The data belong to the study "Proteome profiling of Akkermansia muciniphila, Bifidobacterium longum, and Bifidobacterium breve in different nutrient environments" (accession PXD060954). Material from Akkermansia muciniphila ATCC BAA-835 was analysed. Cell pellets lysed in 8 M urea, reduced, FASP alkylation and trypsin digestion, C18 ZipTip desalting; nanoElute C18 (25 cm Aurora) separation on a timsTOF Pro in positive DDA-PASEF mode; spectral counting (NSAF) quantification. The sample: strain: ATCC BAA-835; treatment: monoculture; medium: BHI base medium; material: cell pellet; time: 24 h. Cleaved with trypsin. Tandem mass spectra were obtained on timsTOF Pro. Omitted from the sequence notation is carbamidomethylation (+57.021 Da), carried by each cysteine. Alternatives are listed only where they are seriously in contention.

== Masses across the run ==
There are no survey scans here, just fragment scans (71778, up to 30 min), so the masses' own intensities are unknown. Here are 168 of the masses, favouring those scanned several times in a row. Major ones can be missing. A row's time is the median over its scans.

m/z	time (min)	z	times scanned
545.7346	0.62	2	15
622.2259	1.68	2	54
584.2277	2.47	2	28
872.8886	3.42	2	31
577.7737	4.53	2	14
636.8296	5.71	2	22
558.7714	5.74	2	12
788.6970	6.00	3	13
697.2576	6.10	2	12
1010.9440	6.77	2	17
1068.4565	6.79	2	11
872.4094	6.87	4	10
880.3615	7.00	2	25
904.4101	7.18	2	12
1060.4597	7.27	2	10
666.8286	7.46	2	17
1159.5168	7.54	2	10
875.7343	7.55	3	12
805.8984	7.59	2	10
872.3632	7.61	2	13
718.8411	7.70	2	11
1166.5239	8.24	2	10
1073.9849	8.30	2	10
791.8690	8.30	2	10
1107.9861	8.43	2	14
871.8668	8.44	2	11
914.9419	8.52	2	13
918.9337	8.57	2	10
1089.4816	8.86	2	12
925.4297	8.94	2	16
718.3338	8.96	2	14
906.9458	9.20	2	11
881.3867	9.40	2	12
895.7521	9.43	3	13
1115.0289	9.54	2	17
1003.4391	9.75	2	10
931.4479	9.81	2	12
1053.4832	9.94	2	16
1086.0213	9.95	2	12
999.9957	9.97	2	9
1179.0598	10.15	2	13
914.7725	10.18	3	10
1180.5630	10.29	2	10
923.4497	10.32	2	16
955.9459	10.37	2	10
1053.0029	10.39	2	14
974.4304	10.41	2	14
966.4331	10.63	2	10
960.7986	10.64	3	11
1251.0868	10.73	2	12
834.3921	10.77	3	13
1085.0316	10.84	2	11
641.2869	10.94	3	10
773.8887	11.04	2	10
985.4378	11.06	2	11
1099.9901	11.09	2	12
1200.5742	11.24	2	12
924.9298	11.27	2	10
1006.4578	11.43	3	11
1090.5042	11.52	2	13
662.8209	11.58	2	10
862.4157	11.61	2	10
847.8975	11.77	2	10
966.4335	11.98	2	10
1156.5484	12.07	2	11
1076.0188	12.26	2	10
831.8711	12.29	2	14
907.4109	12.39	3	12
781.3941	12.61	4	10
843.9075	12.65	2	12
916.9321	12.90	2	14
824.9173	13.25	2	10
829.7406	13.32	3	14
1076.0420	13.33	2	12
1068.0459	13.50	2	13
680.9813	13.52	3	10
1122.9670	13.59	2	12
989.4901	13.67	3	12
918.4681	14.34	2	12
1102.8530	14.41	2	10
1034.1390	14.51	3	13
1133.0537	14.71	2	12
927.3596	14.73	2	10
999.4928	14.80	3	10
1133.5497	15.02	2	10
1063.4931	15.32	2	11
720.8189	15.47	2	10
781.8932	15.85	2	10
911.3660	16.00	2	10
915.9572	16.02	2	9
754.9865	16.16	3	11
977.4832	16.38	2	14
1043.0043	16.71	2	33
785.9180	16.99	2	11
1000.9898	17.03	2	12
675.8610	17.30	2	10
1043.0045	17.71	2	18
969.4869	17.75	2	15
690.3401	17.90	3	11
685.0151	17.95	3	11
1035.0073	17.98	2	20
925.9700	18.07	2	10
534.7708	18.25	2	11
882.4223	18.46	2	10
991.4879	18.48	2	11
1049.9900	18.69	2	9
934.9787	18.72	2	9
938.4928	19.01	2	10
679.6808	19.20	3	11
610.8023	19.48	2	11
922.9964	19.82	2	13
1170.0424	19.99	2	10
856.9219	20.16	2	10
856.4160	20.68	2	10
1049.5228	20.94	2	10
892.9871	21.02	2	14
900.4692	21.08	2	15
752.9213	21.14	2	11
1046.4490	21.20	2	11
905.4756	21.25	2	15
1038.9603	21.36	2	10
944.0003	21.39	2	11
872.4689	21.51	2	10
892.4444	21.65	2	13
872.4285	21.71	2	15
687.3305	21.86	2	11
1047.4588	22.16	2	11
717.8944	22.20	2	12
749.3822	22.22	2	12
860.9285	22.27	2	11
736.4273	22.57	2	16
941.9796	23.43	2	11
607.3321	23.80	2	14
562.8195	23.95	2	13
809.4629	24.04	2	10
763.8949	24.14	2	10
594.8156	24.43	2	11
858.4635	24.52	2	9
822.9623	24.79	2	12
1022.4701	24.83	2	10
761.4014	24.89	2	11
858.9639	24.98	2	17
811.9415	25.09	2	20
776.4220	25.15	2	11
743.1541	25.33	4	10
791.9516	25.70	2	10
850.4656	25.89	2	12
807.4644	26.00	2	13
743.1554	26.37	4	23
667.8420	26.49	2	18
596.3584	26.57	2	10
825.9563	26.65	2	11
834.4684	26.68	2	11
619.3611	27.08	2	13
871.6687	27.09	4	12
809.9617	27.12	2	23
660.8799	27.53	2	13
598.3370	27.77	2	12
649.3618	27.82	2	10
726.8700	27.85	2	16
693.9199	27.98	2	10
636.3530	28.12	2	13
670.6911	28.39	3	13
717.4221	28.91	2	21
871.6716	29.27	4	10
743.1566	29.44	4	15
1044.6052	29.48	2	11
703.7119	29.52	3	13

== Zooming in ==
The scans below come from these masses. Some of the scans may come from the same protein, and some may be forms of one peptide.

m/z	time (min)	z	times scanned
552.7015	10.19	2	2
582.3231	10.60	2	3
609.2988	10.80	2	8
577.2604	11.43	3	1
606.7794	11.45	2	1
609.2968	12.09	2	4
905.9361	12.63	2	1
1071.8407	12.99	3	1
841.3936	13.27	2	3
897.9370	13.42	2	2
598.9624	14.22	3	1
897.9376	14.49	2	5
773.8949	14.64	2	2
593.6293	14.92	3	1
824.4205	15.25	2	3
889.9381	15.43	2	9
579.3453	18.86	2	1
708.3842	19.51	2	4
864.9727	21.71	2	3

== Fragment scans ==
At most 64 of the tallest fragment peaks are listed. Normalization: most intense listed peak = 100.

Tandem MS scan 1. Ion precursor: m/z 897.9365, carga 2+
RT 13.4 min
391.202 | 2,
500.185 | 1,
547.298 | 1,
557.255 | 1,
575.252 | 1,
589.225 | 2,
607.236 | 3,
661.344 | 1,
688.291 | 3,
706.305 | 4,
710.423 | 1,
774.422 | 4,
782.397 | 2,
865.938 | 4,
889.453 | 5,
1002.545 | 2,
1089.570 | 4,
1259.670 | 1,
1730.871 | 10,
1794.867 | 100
Assigned peaks: y3 (391.20), y4 (547.30), b6-H2O (589.23), b6 (607.24), y5 (661.34), b7-H2O (688.29), b7 (706.31), y6 (774.42), p-CH4SO 2+ (865.94), y7 (889.45), y8 (1002.55), y9 (1089.57), y11 (1259.67), p (1794.87)
Best candidate: MTSSEAVSIDLNRPM[Oxidation]K
Assignment confidence: secure
Could also be: none close
From: Fumarate hydratase class I (Amuc_2144, B2UPS4)

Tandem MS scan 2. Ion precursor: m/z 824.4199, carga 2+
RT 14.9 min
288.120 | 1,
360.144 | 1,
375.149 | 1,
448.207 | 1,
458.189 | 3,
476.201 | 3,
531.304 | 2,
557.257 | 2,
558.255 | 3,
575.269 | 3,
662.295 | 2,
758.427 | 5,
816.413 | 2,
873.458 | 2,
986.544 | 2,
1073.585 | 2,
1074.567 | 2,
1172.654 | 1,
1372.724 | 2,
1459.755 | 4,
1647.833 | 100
Assigned peaks: int. SEA (288.12), int. SSEA (375.15), b5-H2O (458.19), b5 (476.20), y4 (531.30), b6-H2O (557.26), b6 (575.27), b7 (662.30), y6 (758.43), y7 (873.46), y8 (986.54), y9 (1073.59), y10 (1172.65), y12 (1372.72), y13 (1459.76), p (1647.83)
Best candidate: TSSEAVSIDLNRPMK
Assignment confidence: secure
Could also be: none close
From: Fumarate hydratase class I (Amuc_2144, B2UPS4)

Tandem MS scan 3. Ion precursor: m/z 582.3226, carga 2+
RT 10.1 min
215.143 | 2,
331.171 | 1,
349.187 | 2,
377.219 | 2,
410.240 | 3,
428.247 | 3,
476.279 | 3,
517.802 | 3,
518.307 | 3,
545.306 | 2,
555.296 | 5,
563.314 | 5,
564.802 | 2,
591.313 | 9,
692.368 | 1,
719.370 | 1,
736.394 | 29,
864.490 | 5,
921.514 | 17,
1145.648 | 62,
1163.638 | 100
Assigned peaks: a2 (215.14), int. GKY (349.19), y3 (377.22), b4-H2O (410.24), b4 (428.25), y4 (476.28), y9 2+ (517.80), y9 2+ 13C (518.31), a5 (563.31), b5 (591.31), y6-NH3 (719.37), y6 (736.39), y7 (864.49), y8 (921.51), p (1163.64)
Best candidate: ELGKYPVTTR
Assignment confidence: secure
Could also be: none close
From: Fumarate hydratase class I (Amuc_2144, B2UPS4)

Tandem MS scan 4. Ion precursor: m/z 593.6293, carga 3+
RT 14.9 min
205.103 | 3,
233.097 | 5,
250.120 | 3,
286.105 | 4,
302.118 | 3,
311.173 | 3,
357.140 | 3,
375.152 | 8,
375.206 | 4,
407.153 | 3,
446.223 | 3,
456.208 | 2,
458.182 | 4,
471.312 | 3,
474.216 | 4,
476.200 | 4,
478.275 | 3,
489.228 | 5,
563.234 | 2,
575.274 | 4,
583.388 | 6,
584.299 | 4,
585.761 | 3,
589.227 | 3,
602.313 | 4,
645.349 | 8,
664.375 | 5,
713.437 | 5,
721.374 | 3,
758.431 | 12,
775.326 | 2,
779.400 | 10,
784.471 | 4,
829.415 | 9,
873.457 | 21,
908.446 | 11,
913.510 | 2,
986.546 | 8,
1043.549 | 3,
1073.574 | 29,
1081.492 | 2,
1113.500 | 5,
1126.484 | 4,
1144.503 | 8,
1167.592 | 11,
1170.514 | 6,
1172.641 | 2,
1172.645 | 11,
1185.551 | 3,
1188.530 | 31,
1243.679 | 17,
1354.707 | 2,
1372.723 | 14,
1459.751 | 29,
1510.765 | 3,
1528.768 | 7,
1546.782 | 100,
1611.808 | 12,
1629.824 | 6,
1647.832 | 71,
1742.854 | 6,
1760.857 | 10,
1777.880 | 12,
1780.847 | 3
Relative to scan 1, the neutral mass is about 15.99 Da lighter. Shifted by that mass: that scan's y3 to 375.21, y5 to 645.35, y6 to 758.43, y7 to 873.46, y8 to 986.55.
Assigned peaks: a2 (205.10), b2 (233.10), b3-H2O (302.12), int. SSEA (375.15), y3 (375.21), b4 (407.15), b6-H2O (589.23), y5 (645.35), y13-H2O 2+ (721.37), y6 (758.43), b8-H2O (775.33), y7 (873.46), y8 (986.55), y9 (1073.57), y10 (1172.65), y11 (1243.68), y12-H2O (1354.71), y12 (1372.72), y13 (1459.75), y14-H2O (1528.77), y14 (1546.78), y15-H2O (1629.82), y15 (1647.83)
Best candidate: MTSSEAVSIDLNRPMK
Assignment confidence: secure
Could also be: none close
From: Fumarate hydratase class I (Amuc_2144, B2UPS4)
Probably mixed in: NYEDSVVFGR (2+), giving y4 (478.28), y6 (664.38), y7 (779.40), y8 (908.45)

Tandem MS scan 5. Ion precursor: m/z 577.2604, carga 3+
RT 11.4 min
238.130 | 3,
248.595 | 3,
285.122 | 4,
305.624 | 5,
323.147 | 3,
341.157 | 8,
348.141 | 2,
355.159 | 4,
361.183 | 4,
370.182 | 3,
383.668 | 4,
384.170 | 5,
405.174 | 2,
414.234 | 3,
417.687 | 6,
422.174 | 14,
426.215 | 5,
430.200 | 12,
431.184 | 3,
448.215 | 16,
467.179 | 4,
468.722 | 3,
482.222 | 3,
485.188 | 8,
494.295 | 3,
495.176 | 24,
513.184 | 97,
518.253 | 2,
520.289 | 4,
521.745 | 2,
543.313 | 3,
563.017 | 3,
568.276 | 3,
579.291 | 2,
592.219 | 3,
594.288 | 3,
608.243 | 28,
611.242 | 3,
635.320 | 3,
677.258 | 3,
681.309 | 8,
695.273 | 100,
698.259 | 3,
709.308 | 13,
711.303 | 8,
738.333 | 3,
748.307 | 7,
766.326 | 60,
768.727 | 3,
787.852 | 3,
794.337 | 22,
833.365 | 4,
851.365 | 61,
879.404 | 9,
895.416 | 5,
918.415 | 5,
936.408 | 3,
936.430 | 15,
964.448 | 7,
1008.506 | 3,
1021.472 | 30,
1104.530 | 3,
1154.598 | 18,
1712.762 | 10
Assigned peaks: a3 (238.13), b6 2+ (305.62), y6 2+ (348.14), b7 2+ (355.16), y3 (361.18), b8 2+ (383.67), y4-H2O (430.20), y4-NH3 (431.18), y4 (448.22), b10 2+ (468.72), a5 (485.19), b5-H2O (495.18), b5 (513.18), b11 2+ (518.25), b6-H2O (592.22), y5 (608.24), y6-H2O (677.26), a7 (681.31), y6 (695.27), b7 (709.31), a8 (738.33), b8-H2O (748.31), b8 (766.33), y16-H2O 2+ (787.85), y7 (794.34), y8-H2O (833.37), y8 (851.37), b9 (879.40), b10-H2O (918.42), b10 (936.43), y9 (964.45), y10 (1021.47), b12-H2O (1104.53)
Best candidate: HGASCPVGLGVSCSADR
Assignment confidence: secure
Could also be: none close
From: Fumarate hydratase class I (Amuc_2144, B2UPS4)

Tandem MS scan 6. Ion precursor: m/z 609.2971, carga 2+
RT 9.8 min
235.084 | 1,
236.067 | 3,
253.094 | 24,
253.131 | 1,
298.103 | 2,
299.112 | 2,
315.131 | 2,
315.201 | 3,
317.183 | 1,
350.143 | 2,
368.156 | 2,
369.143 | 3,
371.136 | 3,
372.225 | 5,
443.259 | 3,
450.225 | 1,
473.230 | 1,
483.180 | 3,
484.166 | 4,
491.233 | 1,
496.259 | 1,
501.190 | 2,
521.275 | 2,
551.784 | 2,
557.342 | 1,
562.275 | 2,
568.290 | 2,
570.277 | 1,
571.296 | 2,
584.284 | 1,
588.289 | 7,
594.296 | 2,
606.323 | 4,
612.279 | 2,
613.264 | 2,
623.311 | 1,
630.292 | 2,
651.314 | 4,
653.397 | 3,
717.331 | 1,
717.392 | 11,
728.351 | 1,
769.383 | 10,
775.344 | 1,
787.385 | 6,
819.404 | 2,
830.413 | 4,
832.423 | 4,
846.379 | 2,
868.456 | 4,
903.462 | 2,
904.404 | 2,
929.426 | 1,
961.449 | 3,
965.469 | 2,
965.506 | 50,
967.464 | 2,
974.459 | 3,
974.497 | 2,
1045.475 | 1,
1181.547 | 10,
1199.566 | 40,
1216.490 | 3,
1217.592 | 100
Assigned peaks: b2-H2O (235.08), b2 (253.09), y3 (315.20), b3 (350.14), y4 (372.23), y5 (443.26), y10 2+ (551.78), a5 (584.28), y6 (606.32), b5 (612.28), int. PVYYAG (651.31), y7 (769.38), b6 (775.34), b7 (846.38), y8 (868.46), y9 (965.51), p (1217.59)
Best candidate: DHPVYYAGPAK
Assignment confidence: secure
Could also be: none close
From: Fumarate hydratase class I (Amuc_2144, B2UPS4)
Probably mixed in: QQMLEPHTPH (2+), giving y4 (491.23), y5 (588.29), b5 (630.29), y6 (717.33), y7 (830.41), y8 (961.45)

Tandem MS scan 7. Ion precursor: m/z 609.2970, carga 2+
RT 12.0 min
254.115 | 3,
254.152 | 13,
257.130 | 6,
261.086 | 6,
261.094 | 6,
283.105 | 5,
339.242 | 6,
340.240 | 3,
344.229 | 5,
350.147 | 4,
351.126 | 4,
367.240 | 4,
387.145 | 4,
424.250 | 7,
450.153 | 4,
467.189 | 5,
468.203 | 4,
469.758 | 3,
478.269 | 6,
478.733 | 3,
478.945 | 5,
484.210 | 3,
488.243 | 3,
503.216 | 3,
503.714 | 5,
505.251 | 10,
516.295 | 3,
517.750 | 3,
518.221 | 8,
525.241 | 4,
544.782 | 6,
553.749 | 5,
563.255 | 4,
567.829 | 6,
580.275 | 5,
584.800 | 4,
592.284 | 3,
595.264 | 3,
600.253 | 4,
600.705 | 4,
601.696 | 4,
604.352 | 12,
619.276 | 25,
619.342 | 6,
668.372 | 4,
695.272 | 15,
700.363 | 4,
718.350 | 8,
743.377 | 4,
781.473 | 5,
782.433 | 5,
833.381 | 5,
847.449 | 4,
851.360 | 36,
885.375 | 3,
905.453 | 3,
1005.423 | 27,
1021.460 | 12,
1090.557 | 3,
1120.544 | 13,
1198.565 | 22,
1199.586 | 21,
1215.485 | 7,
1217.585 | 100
Compared with scan 5, this peptide measures about 512.18 Da lighter. Recurring here: scan 5's y6, y8 and y10. Shifted by that mass: that scan's b8 to 254.15 (b3 here), b10 to 424.25 (b5 here).
Assigned peaks: b3 (254.15), b4 (367.24), b5 (424.25), y6 (695.27), y8 (851.36), y10 (1021.46), y11 (1120.54), p (1217.59)
Best candidate: PVGLGVSCSADR
Assignment confidence: secure
Could also be: none close
From: Fumarate hydratase class I (Amuc_2144, B2UPS4)

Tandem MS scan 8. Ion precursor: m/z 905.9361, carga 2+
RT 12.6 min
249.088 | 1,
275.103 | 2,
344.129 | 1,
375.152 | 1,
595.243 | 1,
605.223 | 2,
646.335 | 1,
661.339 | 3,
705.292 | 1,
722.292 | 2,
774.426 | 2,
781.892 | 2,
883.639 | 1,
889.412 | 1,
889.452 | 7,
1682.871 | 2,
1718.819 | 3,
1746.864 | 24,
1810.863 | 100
Relative to scan 1, the neutral mass is about 16.00 Da heavier. The peaks in common include that scan's y5, y6 and y7. Moved by the same mass: scan 1's b7 to 722.29.
Assigned peaks: b2 (249.09), b6-H2O (605.22), y5 (661.34), b7 (722.29), y6 (774.43), y14 2+ (781.89), y7 (889.45), p (1810.86)
Best candidate: M[Oxidation]TSSEAVSIDLNRPM[Oxidation]K
Assignment confidence: probable
Could also be: none close
From: Fumarate hydratase class I (Amuc_2144, B2UPS4)

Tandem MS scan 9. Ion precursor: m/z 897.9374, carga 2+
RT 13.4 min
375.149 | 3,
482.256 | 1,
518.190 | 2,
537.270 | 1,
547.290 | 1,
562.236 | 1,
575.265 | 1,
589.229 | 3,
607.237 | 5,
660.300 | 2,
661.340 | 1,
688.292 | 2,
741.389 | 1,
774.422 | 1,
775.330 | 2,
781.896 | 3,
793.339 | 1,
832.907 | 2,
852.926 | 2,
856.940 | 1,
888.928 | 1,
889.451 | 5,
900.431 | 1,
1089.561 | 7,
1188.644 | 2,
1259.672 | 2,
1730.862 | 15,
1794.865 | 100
Same precursor as scan 1 and at about the same time. Shared peaks include scan 1's b6, y5, y6, y7, y9 and y11.
Assigned peaks: int. SSEA (375.15), b5-H2O (518.19), b6-H2O (589.23), b6 (607.24), y5 (661.34), b7-H2O (688.29), y6 (774.42), b8-H2O (775.33), y14 2+ (781.90), b8 (793.34), p-H2O 2+ (888.93), y7 (889.45), y9 (1089.56), y10 (1188.64), y11 (1259.67), p (1794.87)
Best candidate: MTSSEAVSIDLNRPM[Oxidation]K
Assignment confidence: secure
Could also be: none close
From: Fumarate hydratase class I (Amuc_2144, B2UPS4)

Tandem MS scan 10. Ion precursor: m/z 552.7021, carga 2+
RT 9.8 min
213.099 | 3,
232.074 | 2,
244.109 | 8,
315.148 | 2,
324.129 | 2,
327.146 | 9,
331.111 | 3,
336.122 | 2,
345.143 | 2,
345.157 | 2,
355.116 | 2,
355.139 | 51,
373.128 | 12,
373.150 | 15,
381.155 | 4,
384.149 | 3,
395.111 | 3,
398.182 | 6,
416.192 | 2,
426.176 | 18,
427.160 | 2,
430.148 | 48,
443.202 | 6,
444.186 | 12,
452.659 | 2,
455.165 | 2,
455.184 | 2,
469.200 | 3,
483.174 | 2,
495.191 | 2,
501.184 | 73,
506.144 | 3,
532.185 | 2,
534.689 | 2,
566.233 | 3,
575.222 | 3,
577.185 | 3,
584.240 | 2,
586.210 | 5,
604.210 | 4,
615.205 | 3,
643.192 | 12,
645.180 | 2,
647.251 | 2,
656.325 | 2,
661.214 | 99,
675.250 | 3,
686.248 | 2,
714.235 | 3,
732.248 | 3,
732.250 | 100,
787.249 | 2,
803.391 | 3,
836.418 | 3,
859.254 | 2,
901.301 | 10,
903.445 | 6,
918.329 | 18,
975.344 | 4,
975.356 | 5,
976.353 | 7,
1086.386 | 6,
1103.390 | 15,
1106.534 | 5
Assigned peaks: y2 (213.10), int. AC (232.07), int. GW (244.11), y6 2+ (331.11), a3 (345.16), y3-H2O (355.12), b3-H2O (355.14), y3 (373.13), b3 (373.15), a4 (416.19), b4-H2O (426.18), y4 (430.15), b4 (444.19), y5 (501.18), b5-H2O (586.21), b5 (604.21), y6 (661.21), b6 (675.25), y7 (732.25), y8 (918.33), y9 (975.36)
Best candidate: EGWACAGCGH
Assignment confidence: secure
Could also be: none close
From: Fumarate hydratase class I (Amuc_2144, B2UPS4)

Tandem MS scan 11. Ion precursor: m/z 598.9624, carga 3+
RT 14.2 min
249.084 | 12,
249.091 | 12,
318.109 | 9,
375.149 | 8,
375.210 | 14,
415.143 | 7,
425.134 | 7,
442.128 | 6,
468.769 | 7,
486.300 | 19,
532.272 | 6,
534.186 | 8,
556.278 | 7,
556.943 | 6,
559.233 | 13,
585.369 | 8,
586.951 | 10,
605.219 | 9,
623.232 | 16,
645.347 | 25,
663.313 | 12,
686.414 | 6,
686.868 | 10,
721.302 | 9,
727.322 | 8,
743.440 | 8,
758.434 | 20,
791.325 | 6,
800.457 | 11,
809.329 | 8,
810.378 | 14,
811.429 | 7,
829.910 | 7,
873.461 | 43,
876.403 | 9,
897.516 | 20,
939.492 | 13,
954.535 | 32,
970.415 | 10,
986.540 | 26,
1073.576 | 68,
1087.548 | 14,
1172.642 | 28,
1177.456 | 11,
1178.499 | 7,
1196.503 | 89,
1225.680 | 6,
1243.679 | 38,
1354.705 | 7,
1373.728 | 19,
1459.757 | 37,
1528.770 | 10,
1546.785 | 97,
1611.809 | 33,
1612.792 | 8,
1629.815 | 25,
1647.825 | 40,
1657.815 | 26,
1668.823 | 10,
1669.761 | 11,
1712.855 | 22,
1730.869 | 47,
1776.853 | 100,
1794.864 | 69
Compared with scan 8, the neutral mass is about 15.99 Da lighter. The peaks in common include scan 8's b2. Moved by the same mass: scan 8's y5 to 645.35, y6 to 758.43, y7 to 873.46.
Assigned peaks: b2 (249.09), b3-H2O (318.11), int. SSEA (375.15), y3 (375.21), b5-H2O (534.19), b6-CH4SO (559.23), b6-H2O (605.22), b6 (623.23), y5 (645.35), y12 2+ (686.87), y6 (758.43), b8-H2O (791.33), b8 (809.33), y7 (873.46), y8 (986.54), y9 (1073.58), y10 (1172.64), y11-H2O (1225.68), y11 (1243.68), y12-H2O (1354.71), y13 (1459.76), y14-H2O (1528.77), y14 (1546.79), y15-H2O (1629.82), y15 (1647.83), p (1794.86)
Best candidate: M[Oxidation]TSSEAVSIDLNRPMK
Assignment confidence: secure
Could also be: none close
From: Fumarate hydratase class I (Amuc_2144, B2UPS4)
Probably mixed in: LEGPGGTVPLTR (2+), giving y4 (486.30), y5 (585.37), y6 (686.41), y7 (743.44), y8 (800.46), y9 (897.52), y10 (954.54)

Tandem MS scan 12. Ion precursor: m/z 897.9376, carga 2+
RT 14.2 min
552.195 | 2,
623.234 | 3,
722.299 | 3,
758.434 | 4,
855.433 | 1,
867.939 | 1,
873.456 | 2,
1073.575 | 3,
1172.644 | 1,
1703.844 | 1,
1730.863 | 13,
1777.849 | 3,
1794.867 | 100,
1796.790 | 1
Same neutral mass as scan 11, at another charge and at about the same time. Recurring here: that scan's b6, y6, y7, y9 and y10.
Assigned peaks: b5 (552.20), b6 (623.23), b7 (722.30), y6 (758.43), y7 (873.46), y9 (1073.58), y10 (1172.64), p (1794.87)
Best candidate: M[Oxidation]TSSEAVSIDLNRPMK
Assignment confidence: probable
Could also be: MTSSESVSIDLNRPMK [outside chance]
The fragments do not clearly separate these candidates.
From: Fumarate hydratase class I (Amuc_2144, B2UPS4)

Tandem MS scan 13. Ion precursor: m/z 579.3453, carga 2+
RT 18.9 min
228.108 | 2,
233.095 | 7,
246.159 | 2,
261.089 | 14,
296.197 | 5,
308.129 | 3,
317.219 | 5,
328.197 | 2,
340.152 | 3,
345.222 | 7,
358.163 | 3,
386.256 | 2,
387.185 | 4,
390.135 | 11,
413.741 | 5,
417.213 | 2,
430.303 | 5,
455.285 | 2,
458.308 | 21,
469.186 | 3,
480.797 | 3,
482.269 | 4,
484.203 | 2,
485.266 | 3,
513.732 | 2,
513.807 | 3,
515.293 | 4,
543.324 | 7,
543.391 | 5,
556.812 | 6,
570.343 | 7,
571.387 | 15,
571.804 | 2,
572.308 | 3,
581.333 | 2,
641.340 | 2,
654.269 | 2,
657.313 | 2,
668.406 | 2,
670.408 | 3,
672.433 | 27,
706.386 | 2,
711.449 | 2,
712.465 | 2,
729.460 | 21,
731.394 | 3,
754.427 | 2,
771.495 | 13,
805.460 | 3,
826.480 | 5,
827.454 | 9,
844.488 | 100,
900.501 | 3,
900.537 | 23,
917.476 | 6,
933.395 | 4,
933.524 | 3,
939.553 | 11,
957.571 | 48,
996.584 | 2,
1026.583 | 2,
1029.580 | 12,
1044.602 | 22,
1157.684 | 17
Assigned peaks: y2 (246.16), b3-H2O (296.20), y3-NH3 (328.20), y3 (345.22), int. LN[Deamidated]GT (387.19), y8-H2O 2+ (413.74), y4 (458.31), p-H2O 2+ (570.34), y5 (571.39), y6 (672.43), y7-H2O (711.45), y7 (729.46), y8-H2O (826.48), y8-NH3 (827.45), y8 (844.49), y9-H2O (939.55), y9 (957.57), y10-H2O (1026.58), y10 (1044.60), p (1157.68)
Best candidate: LSLN[Deamidated]GTIIVAR
Assignment confidence: secure
Could also be: none close
From: Fumarate hydratase class I (Amuc_2144, B2UPS4)

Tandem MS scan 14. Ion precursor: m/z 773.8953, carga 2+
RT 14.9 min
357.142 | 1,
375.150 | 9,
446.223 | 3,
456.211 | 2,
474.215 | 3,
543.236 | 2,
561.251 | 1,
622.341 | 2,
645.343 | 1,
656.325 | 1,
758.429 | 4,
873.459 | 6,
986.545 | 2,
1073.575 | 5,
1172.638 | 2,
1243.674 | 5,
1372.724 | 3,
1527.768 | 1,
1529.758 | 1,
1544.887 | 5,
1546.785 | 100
Compared with scan 2, the neutral mass is about 101.05 Da lighter. Recurring here: scan 2's y6, y7, y8, y9, y10 and y12. Moved by the same mass: that scan's b5 to 375.15 (b4 here), b6 to 474.22 (b5 here), b7 to 561.25 (b6 here).
Assigned peaks: b4-H2O (357.14), b4 (375.15), a5 (446.22), b5-H2O (456.21), b5 (474.22), b6-H2O (543.24), b6 (561.25), y11 2+ (622.34), y5 (645.34), b7-H2O (656.33), y6 (758.43), y7 (873.46), y8 (986.55), y9 (1073.58), y10 (1172.64), y11 (1243.67), y12 (1372.72), p (1546.79)
Best candidate: SSEAVSIDLNRPMK
Assignment confidence: secure
Could also be: none close
From: Fumarate hydratase class I (Amuc_2144, B2UPS4)

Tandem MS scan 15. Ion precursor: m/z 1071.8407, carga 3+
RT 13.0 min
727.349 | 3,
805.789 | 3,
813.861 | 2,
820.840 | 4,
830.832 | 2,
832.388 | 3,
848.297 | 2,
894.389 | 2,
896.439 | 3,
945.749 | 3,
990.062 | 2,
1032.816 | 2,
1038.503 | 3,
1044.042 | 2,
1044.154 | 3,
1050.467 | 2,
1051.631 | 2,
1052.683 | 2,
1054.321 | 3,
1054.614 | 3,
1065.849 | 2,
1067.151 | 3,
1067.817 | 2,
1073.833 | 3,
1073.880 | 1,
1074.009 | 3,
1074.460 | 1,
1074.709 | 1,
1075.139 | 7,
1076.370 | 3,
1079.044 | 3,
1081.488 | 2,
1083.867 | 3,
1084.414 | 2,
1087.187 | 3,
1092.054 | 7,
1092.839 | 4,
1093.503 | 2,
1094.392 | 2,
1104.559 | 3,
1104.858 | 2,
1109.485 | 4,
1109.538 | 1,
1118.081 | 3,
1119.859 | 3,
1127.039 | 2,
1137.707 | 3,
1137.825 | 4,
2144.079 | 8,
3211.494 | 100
Assigned peaks: nothing assigned
Best candidate: no peptide assigned

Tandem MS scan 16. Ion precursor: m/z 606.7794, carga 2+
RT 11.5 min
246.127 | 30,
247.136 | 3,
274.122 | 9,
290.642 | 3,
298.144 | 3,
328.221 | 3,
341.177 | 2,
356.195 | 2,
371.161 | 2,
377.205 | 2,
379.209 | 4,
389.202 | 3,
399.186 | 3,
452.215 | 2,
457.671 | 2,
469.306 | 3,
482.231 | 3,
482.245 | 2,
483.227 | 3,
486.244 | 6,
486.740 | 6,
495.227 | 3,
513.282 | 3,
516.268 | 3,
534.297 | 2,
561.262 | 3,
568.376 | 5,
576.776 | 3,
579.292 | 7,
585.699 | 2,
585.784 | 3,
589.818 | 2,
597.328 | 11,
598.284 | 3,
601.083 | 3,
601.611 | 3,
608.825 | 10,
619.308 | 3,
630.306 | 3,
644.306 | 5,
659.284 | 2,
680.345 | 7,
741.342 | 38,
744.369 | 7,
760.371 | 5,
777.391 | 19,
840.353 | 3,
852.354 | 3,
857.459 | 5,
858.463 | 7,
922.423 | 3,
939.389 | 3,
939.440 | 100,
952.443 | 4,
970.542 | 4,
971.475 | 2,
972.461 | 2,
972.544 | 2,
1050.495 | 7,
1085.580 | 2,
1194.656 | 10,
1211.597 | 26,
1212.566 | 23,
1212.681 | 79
Assigned peaks: nothing assigned
Best candidate: not identified

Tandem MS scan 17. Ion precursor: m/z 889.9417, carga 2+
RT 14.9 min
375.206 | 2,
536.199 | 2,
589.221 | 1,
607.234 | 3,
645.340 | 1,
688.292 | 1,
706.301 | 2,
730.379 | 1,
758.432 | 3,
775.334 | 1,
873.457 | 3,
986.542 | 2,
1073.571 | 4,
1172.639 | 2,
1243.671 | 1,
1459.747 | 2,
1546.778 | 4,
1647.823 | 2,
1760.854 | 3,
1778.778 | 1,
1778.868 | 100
Same neutral mass as scan 4, at another charge and at about the same time. Shared peaks include that scan's y7, y8, y9, y10, y11, y13, y14 and y15.
Assigned peaks: y3 (375.21), b5 (536.20), b6-H2O (589.22), b6 (607.23), y5 (645.34), b7-H2O (688.29), b7 (706.30), y13 2+ (730.38), y6 (758.43), b8-H2O (775.33), y7 (873.46), y8 (986.54), y9 (1073.57), y10 (1172.64), y11 (1243.67), y13 (1459.75), y14 (1546.78), y15 (1647.82), p (1778.87)
Best candidate: MTSSEAVSIDLNRPMK
Assignment confidence: secure
Could also be: none close
From: Fumarate hydratase class I (Amuc_2144, B2UPS4)

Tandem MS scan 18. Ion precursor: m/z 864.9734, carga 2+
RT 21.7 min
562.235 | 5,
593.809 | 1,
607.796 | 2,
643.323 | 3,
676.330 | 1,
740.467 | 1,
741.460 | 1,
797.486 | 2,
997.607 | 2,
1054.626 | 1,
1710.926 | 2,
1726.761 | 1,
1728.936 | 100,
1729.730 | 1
Assigned peaks: b5 (562.24), b13 2+ (607.80), b14 2+ (643.32), y8 (740.47), y9 (797.49), y11 (997.61), y12 (1054.63), p (1728.94)
Best candidate: HGGFYLGSIGGPAAILAK
Assignment confidence: probable
Could also be: none close
From: Fumarate hydratase class I (Amuc_2144, B2UPS4)

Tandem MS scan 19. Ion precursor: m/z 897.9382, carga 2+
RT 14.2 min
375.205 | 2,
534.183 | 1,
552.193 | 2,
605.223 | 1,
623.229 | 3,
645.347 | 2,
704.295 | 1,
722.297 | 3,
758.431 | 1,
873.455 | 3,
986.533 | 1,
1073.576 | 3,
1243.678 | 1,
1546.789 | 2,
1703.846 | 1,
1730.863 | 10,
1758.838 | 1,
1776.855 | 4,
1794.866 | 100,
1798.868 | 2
Same precursor as scan 12 and at about the same time. Shared peaks include that scan's b5, b6, b7, y6, y7 and y9.
Assigned peaks: y3 (375.21), b5-H2O (534.18), b5 (552.19), b6-H2O (605.22), b6 (623.23), y5 (645.35), b7-H2O (704.30), b7 (722.30), y6 (758.43), y7 (873.46), y8 (986.53), y9 (1073.58), y11 (1243.68), y14 (1546.79), p (1794.87)
Best candidate: M[Oxidation]TSSEAVSIDLNRPMK
Assignment confidence: secure
Could also be: none close
From: Fumarate hydratase class I (Amuc_2144, B2UPS4)

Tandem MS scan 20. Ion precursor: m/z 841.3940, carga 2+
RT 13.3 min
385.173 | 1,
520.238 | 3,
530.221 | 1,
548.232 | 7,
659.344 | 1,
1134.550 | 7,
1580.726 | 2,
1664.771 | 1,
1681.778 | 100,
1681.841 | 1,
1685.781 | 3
Assigned peaks: b4 (385.17), a5 (520.24), b5-H2O (530.22), b5 (548.23), y7 (659.34), y12 (1134.55), y16 (1580.73), p (1681.78)
Best candidate: TPEGYPSGSFGPTTAGR
Assignment confidence: probable
Could also be: none close
From: Fumarate hydratase class I (Amuc_2144, B2UPS4)

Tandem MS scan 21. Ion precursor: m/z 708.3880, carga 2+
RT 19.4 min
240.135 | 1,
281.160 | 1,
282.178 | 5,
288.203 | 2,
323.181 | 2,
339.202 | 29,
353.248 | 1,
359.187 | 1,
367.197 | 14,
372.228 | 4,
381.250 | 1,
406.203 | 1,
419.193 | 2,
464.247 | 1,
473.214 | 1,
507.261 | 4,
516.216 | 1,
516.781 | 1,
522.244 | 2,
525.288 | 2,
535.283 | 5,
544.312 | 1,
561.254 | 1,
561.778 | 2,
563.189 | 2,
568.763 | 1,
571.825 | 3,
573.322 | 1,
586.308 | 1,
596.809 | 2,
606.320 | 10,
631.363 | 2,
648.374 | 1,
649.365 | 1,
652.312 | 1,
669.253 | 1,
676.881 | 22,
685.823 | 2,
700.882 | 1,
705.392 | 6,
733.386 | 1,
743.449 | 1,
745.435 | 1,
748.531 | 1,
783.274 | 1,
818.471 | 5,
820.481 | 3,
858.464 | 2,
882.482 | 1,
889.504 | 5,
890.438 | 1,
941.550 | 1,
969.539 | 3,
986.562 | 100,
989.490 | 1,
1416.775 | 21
Assigned peaks: nothing assigned
Best candidate: no peptide assigned

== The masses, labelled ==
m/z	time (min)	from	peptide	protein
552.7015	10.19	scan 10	EGWACAGCGH	Fumarate hydratase class I (B2UPS4)
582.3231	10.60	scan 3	ELGKYPVTTR	Fumarate hydratase class I (B2UPS4)
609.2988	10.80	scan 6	DHPVYYAGPAK	Fumarate hydratase class I (B2UPS4)
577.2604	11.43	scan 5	HGASCPVGLGVSCSADR	Fumarate hydratase class I (B2UPS4)
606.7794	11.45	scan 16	unknown	-
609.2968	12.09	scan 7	PVGLGVSCSADR	Fumarate hydratase class I (B2UPS4)
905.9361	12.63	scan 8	M[Oxidation]TSSEAVSIDLNRPM[Oxidation]K	Fumarate hydratase class I (B2UPS4)
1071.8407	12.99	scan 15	unknown	-
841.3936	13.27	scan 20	TPEGYPSGSFGPTTAGR	Fumarate hydratase class I (B2UPS4)
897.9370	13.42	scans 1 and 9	MTSSEAVSIDLNRPM[Oxidation]K	Fumarate hydratase class I (B2UPS4)
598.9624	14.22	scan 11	M[Oxidation]TSSEAVSIDLNRPMK	Fumarate hydratase class I (B2UPS4)
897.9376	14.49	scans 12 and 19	M[Oxidation]TSSEAVSIDLNRPMK	Fumarate hydratase class I (B2UPS4)
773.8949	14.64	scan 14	SSEAVSIDLNRPMK	Fumarate hydratase class I (B2UPS4)
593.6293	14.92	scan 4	MTSSEAVSIDLNRPMK	Fumarate hydratase class I (B2UPS4)
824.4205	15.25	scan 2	TSSEAVSIDLNRPMK	Fumarate hydratase class I (B2UPS4)
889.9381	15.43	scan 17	MTSSEAVSIDLNRPMK	Fumarate hydratase class I (B2UPS4)
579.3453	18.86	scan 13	LSLN[Deamidated]GTIIVAR	Fumarate hydratase class I (B2UPS4)
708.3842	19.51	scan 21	unknown	-
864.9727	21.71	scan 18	HGGFYLGSIGGPAAILAK	Fumarate hydratase class I (B2UPS4)

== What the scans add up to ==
- Scans 1, 2, 3, 4, 5, 6, 7, 8, 9, 10, 11, 12, 13, 14, 17, 18, 19 and 20: 11 peptides of Fumarate hydratase class I (Amuc_2144, B2UPS4). These scans cover residues 306-322, 352-367, 372-392, 415-442, 476-493 and 539-548 of its 548 residues.